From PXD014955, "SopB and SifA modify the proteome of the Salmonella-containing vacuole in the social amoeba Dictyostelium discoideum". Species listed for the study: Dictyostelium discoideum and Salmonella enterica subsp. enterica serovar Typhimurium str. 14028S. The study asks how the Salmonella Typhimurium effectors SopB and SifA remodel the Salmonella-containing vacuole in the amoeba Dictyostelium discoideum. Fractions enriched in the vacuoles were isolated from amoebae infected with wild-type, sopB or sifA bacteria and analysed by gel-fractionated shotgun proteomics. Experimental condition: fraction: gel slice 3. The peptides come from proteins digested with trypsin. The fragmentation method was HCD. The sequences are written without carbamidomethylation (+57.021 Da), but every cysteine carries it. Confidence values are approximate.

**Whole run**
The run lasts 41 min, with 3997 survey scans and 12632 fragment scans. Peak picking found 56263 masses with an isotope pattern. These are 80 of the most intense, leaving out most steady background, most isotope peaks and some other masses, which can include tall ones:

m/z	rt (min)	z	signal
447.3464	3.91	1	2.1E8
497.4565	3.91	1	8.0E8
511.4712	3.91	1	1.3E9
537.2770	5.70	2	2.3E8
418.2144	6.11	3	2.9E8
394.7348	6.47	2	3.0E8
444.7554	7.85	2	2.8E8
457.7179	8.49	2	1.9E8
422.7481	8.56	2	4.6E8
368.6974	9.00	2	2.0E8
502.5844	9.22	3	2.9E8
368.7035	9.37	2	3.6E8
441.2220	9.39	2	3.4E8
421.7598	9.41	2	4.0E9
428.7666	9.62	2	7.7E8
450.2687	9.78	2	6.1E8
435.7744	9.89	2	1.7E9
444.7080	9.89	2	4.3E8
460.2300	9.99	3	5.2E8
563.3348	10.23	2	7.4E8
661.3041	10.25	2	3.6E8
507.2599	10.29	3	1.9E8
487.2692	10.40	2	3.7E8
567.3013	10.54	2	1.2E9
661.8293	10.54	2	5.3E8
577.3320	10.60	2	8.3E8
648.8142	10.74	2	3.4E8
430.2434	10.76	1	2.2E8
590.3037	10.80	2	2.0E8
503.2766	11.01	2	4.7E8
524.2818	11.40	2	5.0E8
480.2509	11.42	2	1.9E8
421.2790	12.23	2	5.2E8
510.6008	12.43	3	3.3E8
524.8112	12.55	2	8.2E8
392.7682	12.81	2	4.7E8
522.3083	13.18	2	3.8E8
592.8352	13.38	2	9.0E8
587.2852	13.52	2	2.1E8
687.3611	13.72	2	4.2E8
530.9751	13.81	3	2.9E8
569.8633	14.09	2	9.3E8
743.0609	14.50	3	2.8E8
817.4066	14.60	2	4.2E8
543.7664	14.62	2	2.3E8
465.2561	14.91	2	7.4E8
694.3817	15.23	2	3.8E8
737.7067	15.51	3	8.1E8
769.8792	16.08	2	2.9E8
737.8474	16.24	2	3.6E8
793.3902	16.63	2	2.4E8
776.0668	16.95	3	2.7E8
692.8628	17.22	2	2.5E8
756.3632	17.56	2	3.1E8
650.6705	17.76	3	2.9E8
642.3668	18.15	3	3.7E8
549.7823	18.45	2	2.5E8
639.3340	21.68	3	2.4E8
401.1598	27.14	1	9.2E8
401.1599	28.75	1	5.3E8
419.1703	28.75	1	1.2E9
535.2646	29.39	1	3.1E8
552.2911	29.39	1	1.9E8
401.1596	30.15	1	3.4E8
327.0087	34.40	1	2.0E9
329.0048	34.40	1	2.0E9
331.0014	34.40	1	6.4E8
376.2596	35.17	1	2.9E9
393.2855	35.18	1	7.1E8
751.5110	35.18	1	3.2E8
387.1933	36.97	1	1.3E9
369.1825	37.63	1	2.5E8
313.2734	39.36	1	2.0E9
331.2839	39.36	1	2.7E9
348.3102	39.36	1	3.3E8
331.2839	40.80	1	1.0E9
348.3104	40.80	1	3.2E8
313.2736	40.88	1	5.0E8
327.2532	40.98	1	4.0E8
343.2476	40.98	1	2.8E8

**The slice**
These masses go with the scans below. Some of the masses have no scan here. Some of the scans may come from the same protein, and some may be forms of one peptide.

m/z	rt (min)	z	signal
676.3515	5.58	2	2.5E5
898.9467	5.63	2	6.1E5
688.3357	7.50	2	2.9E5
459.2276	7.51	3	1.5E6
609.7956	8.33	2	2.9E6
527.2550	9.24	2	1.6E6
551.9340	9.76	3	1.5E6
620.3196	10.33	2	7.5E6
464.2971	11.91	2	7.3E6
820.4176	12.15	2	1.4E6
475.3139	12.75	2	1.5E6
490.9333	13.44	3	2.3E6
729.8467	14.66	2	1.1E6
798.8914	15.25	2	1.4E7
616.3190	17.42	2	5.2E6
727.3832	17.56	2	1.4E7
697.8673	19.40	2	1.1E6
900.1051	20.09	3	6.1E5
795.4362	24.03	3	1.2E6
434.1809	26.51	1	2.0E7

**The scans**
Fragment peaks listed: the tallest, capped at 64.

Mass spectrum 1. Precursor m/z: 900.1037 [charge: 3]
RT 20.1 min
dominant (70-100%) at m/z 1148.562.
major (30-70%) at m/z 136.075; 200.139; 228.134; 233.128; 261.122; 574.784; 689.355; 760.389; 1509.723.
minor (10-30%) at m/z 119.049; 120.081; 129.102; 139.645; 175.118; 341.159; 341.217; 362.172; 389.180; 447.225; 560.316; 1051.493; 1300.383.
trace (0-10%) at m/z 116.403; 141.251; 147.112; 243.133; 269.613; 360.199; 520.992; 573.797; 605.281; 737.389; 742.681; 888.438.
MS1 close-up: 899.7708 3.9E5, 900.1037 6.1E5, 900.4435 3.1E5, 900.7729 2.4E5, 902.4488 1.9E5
Candidate sequences:
- NILENPGWYTPYTPYQAEISQGR selected as M+1 (0.99)
Fragment annotation:
175.118 y1+
360.199 y3+
447.225 y4+
560.316 y5+
689.355 y6+
760.389 y7+
888.438 y8+
1148.562 y10+
574.784 y10++
1509.723 y13+
228.134 b2+
341.217 b3+
200.139 a2+
233.128 internal PY-CO
243.133 internal LE
261.122 internal PY
341.159 internal PGW
362.172 internal YTP
389.180 internal PYQ
136.075 Y immonium

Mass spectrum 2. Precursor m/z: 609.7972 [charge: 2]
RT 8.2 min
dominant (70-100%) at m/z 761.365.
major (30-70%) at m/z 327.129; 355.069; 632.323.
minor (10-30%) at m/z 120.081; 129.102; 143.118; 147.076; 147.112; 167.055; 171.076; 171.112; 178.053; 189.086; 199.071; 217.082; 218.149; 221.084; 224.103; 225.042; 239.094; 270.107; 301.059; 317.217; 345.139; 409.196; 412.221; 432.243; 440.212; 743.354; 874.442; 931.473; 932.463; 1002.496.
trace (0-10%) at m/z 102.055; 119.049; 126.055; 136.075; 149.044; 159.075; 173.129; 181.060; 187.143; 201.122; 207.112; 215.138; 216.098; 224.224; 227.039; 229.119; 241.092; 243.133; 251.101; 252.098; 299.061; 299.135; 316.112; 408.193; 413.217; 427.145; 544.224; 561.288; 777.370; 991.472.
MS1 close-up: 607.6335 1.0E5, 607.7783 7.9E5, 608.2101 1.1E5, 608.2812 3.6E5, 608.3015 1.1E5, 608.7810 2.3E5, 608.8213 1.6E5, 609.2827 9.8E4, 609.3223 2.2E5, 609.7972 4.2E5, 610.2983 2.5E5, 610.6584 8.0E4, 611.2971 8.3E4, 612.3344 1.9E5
Candidate sequences:
- ESAGIEAEDVAK (0.99)
Fragment annotation:
147.112 y1+
218.149 y2+
317.217 y3+
432.243 y4+
561.288 y5+
632.323 y6+
761.365 y7+
874.442 y8+
931.473 y9+
1002.496 y10+
217.082 b2+
345.139 b4+
129.102 y1-H2O+
201.122 y2-NH3+
743.354 y7-H2O+
199.071 b2-H2O+
270.107 b3-H2O+
327.129 b4-H2O+
440.212 b5-H2O+
102.055 a1+
189.086 a2+
143.118 internal GI-CO
159.075 internal SA
171.112 internal GI
215.138 internal IE-CO
216.098 internal SAG
243.133 internal IE
316.112 internal AED

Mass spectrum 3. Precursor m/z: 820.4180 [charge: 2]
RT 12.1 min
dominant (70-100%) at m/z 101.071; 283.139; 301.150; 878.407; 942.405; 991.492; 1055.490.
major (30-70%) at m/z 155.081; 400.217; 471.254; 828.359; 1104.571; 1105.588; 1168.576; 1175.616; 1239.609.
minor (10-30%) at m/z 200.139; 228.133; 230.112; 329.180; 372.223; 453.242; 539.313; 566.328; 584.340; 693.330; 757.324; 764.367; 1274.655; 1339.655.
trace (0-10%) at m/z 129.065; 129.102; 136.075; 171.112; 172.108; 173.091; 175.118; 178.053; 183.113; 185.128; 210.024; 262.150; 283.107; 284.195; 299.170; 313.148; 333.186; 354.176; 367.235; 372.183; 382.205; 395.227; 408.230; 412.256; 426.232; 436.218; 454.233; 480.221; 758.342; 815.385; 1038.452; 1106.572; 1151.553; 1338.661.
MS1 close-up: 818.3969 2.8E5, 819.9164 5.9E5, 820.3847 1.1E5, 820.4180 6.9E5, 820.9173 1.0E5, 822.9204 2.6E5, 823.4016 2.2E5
Candidate sequences:
- ATQVAILNANYM[+15.9949]ASR selected as M+1 (0.99)
Fragment annotation:
175.118 y1+
262.150 y2+
333.186 y3+
480.221 y4+
757.324 y6+
828.359 y7+
942.405 y8+
1055.490 y9+
1168.576 y10+
1239.609 y11+
173.091 b2+
301.150 b3+
400.217 b4+
471.254 b5+
584.340 b6+
693.330 y6-CH4SO+
764.367 y7-CH4SO+
878.407 y8-CH4SO+
991.492 y9-CH4SO+
1104.571 y10-CH4SO+
1151.553 y10-NH3+
1175.616 y11-CH4SO+
155.081 b2-H2O+
283.139 b3-H2O+
382.205 b4-H2O+
453.242 b5-H2O+
566.328 b6-H2O+
372.223 a4+
171.112 internal VA
185.128 internal AI
200.139 internal QV-CO
228.133 internal QV
230.112 internal TQ
284.195 internal VAI
299.170 internal QVA
329.180 internal TQV
412.256 internal QVAI
101.071 Q immonium
136.075 Y immonium

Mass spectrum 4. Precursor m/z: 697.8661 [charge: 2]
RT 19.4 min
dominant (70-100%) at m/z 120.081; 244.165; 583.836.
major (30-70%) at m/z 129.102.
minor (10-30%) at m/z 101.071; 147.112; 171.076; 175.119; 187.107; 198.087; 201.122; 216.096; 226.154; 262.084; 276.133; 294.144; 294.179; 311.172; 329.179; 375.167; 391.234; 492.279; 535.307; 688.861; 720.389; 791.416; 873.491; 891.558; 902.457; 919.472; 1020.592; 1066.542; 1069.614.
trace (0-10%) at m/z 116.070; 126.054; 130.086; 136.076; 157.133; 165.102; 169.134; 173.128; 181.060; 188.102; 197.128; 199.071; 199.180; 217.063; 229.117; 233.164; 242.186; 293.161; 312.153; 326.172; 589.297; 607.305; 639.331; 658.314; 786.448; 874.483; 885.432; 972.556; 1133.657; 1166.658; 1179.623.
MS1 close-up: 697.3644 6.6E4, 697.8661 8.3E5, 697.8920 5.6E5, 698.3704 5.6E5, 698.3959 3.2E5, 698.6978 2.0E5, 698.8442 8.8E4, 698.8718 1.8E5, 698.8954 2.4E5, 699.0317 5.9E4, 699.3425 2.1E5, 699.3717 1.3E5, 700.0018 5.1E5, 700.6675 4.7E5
Candidate sequences:
- QSIFQALDTFPK (0.99)
Fragment annotation:
147.112 y1+
244.165 y2+
391.234 y3+
492.279 y4+
607.305 y5+
720.389 y6+
791.416 y7+
919.472 y8+
1066.542 y9+
1179.623 y10+
216.096 b2+
329.179 b3+
129.102 y1-H2O+
130.086 y1-NH3+
226.154 y2-H2O+
589.297 y5-H2O+
902.457 y8-NH3+
198.087 b2-H2O+
199.071 b2-NH3+
311.172 b3-H2O+
312.153 b3-NH3+
658.314 b6-NH3+
885.432 b8-H2O+
101.071 a1+
188.102 a2+
688.861 prec-H2O++
173.128 internal SI-CO
201.122 internal SI
229.117 internal LD
276.133 internal FQ
120.081 F immonium

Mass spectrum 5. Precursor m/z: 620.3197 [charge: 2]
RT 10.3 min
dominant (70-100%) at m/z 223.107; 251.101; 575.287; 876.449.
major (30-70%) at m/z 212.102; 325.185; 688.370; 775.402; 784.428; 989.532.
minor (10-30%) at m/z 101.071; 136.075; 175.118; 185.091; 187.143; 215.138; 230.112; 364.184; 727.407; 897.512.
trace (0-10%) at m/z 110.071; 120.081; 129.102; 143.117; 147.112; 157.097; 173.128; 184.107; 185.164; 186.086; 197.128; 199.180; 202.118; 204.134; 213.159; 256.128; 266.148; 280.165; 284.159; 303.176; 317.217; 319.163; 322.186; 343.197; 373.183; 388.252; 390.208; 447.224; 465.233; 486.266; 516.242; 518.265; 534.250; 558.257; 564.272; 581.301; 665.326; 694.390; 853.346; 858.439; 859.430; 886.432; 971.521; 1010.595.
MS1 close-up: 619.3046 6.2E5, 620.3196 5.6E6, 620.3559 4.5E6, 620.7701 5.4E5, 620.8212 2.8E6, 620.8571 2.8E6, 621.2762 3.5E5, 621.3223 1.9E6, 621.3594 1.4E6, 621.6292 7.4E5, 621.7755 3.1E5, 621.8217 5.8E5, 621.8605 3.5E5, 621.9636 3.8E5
Candidate sequences:
- SYLTSIGQSQR (0.99)
Fragment annotation:
175.118 y1+
303.176 y2+
390.208 y3+
518.265 y4+
575.287 y5+
688.370 y6+
775.402 y7+
876.449 y8+
989.532 y9+
251.101 b2+
364.184 b3+
465.233 b4+
373.183 y3-NH3+
558.257 y5-NH3+
858.439 y8-H2O+
859.430 y8-NH3+
971.521 y9-H2O+
486.266 y9-H2O++
447.224 b4-H2O+
534.250 b5-H2O+
223.107 a2+
186.086 internal GQ
187.143 internal LT-CO
197.128 internal LT-H2O
215.138 internal LT
101.071 Q immonium
136.075 Y immonium

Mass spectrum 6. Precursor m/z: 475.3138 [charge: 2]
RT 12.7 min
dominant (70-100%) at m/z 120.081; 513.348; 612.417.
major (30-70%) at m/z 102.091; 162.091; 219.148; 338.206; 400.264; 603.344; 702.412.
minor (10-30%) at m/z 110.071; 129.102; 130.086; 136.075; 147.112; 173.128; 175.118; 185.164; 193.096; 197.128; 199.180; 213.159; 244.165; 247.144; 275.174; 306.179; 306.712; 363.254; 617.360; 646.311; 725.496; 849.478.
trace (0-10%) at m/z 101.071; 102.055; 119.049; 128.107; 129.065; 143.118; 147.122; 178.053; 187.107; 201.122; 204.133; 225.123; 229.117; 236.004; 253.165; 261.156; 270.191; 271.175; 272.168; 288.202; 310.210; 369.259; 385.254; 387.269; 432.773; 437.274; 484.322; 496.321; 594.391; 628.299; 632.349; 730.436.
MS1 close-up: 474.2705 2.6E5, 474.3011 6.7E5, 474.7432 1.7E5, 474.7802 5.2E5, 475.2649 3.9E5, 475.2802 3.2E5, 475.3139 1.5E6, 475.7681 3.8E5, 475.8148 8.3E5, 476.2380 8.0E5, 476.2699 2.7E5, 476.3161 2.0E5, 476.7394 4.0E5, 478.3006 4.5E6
Candidate sequences:
- [-17.0265]-QIIVIRPK (0.99)
Fragment annotation:
147.112 y1+
244.165 y2+
400.264 y3+
513.348 y4+
612.417 y5+
306.712 y5++
725.496 y6+
363.254 y6++
225.123 b2+
338.206 b3+
437.274 b4+
129.102 y1-H2O+
130.086 y1-NH3+
496.321 y4-NH3+
197.128 a2+
310.210 a3+
369.259 internal VIR
101.071 Q immonium

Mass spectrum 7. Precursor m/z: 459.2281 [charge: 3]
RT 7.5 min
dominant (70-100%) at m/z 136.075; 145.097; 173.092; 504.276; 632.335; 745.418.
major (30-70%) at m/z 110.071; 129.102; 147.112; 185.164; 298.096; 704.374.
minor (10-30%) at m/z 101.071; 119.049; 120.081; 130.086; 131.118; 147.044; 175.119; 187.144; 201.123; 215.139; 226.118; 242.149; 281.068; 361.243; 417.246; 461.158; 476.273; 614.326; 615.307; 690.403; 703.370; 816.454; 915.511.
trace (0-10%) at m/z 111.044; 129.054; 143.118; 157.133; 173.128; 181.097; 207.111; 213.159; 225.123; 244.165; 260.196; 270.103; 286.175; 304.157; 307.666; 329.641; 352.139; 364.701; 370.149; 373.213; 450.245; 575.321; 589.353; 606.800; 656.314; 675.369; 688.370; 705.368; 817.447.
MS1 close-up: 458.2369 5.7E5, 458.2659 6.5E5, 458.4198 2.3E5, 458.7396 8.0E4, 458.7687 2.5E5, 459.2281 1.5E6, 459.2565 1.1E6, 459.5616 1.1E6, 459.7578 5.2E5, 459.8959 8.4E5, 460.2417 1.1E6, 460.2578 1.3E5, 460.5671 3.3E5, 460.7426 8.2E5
Candidate sequences:
- YCHPQTIDTIK (0.99)
Fragment annotation:
147.112 y1+
260.196 y2+
361.243 y3+
476.273 y4+
589.353 y5+
690.403 y6+
915.511 y8+
606.800 y10++
461.158 b3+
129.102 y1-H2O+
130.086 y1-NH3+
286.175 y5-H2O++
101.071 Q immonium
110.071 H immonium
136.075 Y immonium

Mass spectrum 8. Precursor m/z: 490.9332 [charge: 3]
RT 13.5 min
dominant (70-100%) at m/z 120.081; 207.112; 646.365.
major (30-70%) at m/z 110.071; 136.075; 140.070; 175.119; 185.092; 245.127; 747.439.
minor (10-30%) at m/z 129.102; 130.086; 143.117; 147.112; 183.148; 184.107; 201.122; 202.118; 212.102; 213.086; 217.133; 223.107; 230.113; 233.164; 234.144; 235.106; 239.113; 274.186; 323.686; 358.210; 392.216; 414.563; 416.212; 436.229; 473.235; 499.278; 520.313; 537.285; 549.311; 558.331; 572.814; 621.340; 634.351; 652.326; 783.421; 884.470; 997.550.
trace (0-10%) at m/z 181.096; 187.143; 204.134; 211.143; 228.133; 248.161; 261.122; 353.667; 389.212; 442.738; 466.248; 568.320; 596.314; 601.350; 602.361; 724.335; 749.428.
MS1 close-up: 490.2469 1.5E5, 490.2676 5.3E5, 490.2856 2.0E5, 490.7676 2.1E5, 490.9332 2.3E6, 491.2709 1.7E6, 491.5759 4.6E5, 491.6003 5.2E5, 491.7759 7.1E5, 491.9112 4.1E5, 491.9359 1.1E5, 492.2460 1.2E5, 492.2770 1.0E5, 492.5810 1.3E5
Candidate sequences:
- QTPFLTHPIFNR (0.99)
Fragment annotation:
175.119 y1+
436.229 y3+
549.311 y4+
646.365 y5+
323.686 y5++
783.421 y6+
392.216 y6++
884.470 y7+
442.738 y7++
997.550 y8+
499.278 y8++
572.814 y9++
621.340 y10++
414.563 y10+++
230.113 b2+
212.102 b2-H2O+
213.086 b2-NH3+
202.118 a2+
358.210 internal PFL
596.314 internal PFLTH
110.071 H immonium
120.081 F immonium

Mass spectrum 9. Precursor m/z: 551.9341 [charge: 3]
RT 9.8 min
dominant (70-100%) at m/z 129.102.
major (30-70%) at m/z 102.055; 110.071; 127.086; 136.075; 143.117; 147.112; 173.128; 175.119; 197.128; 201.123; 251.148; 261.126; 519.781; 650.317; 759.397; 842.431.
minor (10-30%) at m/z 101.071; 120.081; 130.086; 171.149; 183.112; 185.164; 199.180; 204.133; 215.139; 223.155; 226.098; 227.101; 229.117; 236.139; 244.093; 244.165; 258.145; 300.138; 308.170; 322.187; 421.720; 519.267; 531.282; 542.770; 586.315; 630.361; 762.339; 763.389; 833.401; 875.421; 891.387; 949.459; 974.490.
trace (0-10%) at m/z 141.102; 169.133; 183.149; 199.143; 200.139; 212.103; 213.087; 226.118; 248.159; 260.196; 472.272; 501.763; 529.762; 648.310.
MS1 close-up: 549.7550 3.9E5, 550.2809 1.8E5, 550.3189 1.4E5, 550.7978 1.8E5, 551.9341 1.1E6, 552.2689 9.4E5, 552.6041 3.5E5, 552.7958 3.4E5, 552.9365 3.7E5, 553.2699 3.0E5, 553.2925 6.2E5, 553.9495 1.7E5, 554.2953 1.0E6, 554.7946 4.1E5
Candidate sequences:
- HIGPNENEINEM[+15.9949]LK (0.99)
Fragment annotation:
147.112 y1+
260.196 y2+
650.317 y5+
763.389 y6+
251.148 b2+
308.170 b3+
519.267 b5+
648.310 b6+
762.339 b7+
891.387 b8+
129.102 y1-H2O+
130.086 y1-NH3+
472.272 y4-CH4SO+
586.315 y5-CH4SO+
875.421 y7-NH3+
223.155 a2+
102.055 E immonium
110.071 H immonium

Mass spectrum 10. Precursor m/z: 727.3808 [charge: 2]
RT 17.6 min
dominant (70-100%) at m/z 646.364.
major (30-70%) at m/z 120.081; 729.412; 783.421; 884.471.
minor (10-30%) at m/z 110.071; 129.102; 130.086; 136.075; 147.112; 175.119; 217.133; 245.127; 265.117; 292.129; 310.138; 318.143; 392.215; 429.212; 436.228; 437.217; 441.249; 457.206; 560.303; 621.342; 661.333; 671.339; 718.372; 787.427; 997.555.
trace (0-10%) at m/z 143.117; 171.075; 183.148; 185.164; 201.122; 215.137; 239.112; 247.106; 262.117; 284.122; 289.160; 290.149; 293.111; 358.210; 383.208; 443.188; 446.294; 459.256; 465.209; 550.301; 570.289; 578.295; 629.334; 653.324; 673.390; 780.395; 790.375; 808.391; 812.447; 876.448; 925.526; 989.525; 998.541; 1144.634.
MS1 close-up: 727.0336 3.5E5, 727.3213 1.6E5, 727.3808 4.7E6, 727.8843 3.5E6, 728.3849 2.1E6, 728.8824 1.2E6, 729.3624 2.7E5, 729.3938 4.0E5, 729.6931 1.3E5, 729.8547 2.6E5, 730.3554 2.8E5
Compared with scan 8, the neutral mass is about 17.03 Da lighter. Recurring here: scan 8's y1+, y3+, y5+, y6+, y6++, y7+, y8+ and y10++.
Candidate sequences:
- [-17.0265]-QTPFLTHPIFNR (0.99)
Fragment annotation:
175.119 y1+
289.160 y2+
436.228 y3+
646.364 y5+
783.421 y6+
392.215 y6++
884.471 y7+
997.555 y8+
621.342 y10++
310.138 b3+
457.206 b4+
570.289 b5+
671.339 b6+
808.391 b7+
629.334 y5-NH3+
292.129 b3-H2O+
293.111 b3-NH3+
653.324 b6-H2O+
429.212 a4+
718.372 prec-H2O++
215.137 internal LT
217.133 internal PF-CO
239.112 internal TH
245.127 internal PF
262.117 internal FN
358.210 internal PFL
459.256 internal TPFL
110.071 H immonium
120.081 F immonium

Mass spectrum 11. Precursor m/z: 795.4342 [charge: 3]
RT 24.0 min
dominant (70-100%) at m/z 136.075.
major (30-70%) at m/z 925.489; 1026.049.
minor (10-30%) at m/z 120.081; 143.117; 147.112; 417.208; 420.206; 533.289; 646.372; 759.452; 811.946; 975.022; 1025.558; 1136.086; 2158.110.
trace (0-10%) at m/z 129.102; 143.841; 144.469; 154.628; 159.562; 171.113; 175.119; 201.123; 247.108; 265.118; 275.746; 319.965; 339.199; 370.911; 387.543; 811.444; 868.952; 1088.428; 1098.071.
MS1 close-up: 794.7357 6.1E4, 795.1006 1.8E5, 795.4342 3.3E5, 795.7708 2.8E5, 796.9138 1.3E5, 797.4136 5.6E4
Candidate sequences:
- LGYTVLDRPFFDTVLIITGDK selected as M+1 (0.99)
Fragment annotation:
147.112 y1+
420.206 y4+
533.289 y5+
646.372 y6+
759.452 y7+
811.444 y14++
868.952 y15++
925.489 y16++
975.022 y17++
1025.558 y18++
171.113 b2+
129.102 y1-H2O+
1098.071 y19-H2O++
417.208 b4-H2O+
143.117 a2+
201.123 internal TV
247.108 internal YT-H2O
265.118 internal YT
120.081 F immonium
136.075 Y immonium
811.946 y14++ isotope

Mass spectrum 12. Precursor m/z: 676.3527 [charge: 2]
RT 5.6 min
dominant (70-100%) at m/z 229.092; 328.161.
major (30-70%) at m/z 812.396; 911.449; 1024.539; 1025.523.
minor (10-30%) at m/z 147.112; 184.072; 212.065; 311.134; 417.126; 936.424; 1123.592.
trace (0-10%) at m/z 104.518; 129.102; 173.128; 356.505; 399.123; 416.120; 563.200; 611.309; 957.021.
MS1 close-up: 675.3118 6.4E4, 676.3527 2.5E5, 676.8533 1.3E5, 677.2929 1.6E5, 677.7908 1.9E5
Candidate sequences:
- NNVLVNSPHTEK (0.99)
Fragment annotation:
147.112 y1+
611.309 y5+
812.396 y7+
911.449 y8+
1024.539 y9+
1123.592 y10+
229.092 b2+
328.161 b3+
129.102 y1-H2O+
212.065 b2-NH3+
311.134 b3-NH3+

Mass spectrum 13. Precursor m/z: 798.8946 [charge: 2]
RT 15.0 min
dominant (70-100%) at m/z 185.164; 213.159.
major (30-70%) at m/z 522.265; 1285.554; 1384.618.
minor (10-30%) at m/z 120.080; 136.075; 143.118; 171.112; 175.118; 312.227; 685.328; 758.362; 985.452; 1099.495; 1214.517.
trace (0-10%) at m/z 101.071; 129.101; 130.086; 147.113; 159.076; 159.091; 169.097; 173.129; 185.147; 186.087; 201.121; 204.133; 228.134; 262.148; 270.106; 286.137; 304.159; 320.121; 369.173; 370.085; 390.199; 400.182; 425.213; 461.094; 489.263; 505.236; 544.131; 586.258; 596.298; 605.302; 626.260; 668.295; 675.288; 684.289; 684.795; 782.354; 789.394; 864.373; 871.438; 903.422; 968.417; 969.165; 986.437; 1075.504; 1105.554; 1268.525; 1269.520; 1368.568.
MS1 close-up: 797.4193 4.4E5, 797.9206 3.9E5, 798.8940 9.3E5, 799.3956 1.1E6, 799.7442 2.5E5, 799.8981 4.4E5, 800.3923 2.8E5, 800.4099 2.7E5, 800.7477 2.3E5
Candidate sequences:
- VIVADNWNYPYSR (0.99)
Fragment annotation:
175.118 y1+
262.148 y2+
425.213 y3+
522.265 y4+
685.328 y5+
985.452 y7+
1099.495 y8+
1214.517 y9+
1285.554 y10+
1384.618 y11+
213.159 b2+
312.227 b3+
505.236 y4-NH3+
668.295 y5-NH3+
968.417 y7-NH3+
1268.525 y10-NH3+
185.164 a2+
143.118 internal VA-CO
171.112 internal VA
286.137 internal VAD
400.182 internal VADN
136.075 Y immonium
159.091 W immonium
1269.520 y10-NH3+ isotope

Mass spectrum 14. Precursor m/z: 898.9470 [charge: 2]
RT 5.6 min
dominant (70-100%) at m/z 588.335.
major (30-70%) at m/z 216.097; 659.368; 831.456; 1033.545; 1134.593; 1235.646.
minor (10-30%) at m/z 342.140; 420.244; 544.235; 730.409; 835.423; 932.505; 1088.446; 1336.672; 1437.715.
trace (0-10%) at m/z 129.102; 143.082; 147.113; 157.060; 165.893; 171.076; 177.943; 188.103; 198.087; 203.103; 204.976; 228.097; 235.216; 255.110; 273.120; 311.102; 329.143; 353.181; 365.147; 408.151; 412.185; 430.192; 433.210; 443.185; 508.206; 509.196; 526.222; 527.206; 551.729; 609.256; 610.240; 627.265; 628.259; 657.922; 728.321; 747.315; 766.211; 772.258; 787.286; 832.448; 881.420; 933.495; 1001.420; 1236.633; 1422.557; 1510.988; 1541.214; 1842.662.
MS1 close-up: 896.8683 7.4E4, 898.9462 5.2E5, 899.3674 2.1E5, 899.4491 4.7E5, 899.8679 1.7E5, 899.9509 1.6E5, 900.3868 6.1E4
Candidate sequences:
- NTGSTTTTTTTAAPATTAK (0.99)
Fragment annotation:
147.113 y1+
420.244 y4+
588.335 y6+
659.368 y7+
730.409 y8+
831.456 y9+
932.505 y10+
1033.545 y11+
1134.593 y12+
1235.646 y13+
1336.672 y14+
1437.715 y15+
216.097 b2+
273.120 b3+
129.102 y1-H2O+
198.087 b2-H2O+
255.110 b3-H2O+
342.140 b4-H2O+
443.185 b5-H2O+
544.235 b6-H2O+
747.315 b8-NH3+
188.103 a2+
143.082 internal AA
203.103 internal TT

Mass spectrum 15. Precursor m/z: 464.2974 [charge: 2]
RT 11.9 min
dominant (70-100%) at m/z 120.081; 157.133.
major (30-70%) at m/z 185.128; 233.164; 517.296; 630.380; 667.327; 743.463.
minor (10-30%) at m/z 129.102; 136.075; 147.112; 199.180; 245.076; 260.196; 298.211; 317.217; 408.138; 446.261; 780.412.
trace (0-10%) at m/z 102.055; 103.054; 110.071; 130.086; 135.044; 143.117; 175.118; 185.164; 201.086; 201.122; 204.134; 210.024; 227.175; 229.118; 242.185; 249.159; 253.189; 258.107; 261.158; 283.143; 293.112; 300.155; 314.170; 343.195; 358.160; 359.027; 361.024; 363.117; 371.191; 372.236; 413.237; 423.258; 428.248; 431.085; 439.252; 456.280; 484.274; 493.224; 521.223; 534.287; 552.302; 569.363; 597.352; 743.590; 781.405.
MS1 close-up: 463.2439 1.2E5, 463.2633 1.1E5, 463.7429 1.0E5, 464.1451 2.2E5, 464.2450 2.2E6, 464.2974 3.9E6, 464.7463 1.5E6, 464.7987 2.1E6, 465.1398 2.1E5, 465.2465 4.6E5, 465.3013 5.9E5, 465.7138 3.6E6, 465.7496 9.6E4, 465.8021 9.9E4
Candidate sequences:
- AIILAEGIK (0.99)
Fragment annotation:
147.112 y1+
260.196 y2+
317.217 y3+
446.261 y4+
517.296 y5+
630.380 y6+
743.463 y7+
372.236 y7++
185.128 b2+
298.211 b3+
129.102 y1-H2O+
130.086 y1-NH3+
242.185 y2-H2O+
428.248 y4-H2O+
157.133 a2+
199.180 internal II-CO
201.086 internal AE
227.175 internal II
258.107 internal AEG
300.155 internal EGI
314.170 internal LAE
371.191 internal LAEG
102.055 E immonium

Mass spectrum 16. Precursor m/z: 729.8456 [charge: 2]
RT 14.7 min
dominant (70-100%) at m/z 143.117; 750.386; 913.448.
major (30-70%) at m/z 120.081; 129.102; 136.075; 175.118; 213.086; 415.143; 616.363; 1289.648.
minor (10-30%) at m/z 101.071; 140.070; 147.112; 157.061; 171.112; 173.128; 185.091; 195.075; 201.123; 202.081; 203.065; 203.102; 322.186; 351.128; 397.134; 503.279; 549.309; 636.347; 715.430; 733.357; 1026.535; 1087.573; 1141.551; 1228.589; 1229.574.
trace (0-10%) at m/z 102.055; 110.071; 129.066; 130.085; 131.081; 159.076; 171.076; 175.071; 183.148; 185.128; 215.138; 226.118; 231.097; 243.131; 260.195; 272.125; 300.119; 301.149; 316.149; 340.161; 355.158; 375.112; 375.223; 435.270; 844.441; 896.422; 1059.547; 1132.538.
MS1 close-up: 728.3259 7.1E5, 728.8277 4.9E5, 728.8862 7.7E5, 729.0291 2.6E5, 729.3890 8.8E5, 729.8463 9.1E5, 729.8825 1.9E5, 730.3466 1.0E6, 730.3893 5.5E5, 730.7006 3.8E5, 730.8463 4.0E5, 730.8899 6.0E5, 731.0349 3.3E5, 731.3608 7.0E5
Candidate sequences:
- ETSDLYNSNLFR (0.99)
Fragment annotation:
175.118 y1+
322.186 y2+
435.270 y3+
549.309 y4+
636.347 y5+
750.386 y6+
913.448 y7+
1026.535 y8+
1141.551 y9+
1228.589 y10+
231.097 b2+
733.357 y6-NH3+
896.422 y7-NH3+
213.086 b2-H2O+
300.119 b3-H2O+
415.143 b4-H2O+
102.055 a1+
203.102 a2+
175.071 internal SD-CO
202.081 internal NS
203.065 internal SD
316.149 internal SDL
120.081 F immonium
136.075 Y immonium

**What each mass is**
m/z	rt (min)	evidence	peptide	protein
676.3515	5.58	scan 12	NNVLVNSPHTEK	gcvP
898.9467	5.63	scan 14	NTGSTTTTTTTAAPATTAK	secG
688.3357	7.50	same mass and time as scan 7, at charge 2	YCHPQTIDTIK	gcvP
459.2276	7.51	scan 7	YCHPQTIDTIK	gcvP
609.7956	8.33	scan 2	ESAGIEAEDVAK	gcvP
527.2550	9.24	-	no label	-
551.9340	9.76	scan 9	HIGPNENEINEM[+15.9949]LK	gcvP
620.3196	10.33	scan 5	SYLTSIGQSQR	gcvP
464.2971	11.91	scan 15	AIILAEGIK	gcvP
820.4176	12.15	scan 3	ATQVAILNANYM[+15.9949]ASR selected as M+1	gcvP
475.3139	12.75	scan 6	[-17.0265]-QIIVIRPK	nol6
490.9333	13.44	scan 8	QTPFLTHPIFNR	gcvP
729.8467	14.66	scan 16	ETSDLYNSNLFR	nol6
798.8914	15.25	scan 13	VIVADNWNYPYSR	gcvP
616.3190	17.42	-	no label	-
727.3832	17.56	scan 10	[-17.0265]-QTPFLTHPIFNR	gcvP
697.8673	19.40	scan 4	QSIFQALDTFPK	gcvP
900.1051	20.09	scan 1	NILENPGWYTPYTPYQAEISQGR selected as M+1	gcvP
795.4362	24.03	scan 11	LGYTVLDRPFFDTVLIITGDK selected as M+1	gcvP
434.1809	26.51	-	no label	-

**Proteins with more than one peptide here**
- Scans 1, 2, 3, 4, 5, 7, 8, 9, 10, 11, 12, 13 and 15: 12 peptides of Glycine dehydrogenase (decarboxylating), mitochondrial (gcvP, Q54KM7). These scans cover residues 25-36, 38-51, 131-153, 208-218, 398-406, 408-428, 504-515, 619-629, 815-829, 858-869 and 928-952 of its 994 residues.
- Scans 6 and 16: 2 peptides of U3 snoRNP protein (nol6, Q54EN2). These scans cover residues 138-149 and 295-302 of its 1278 residues.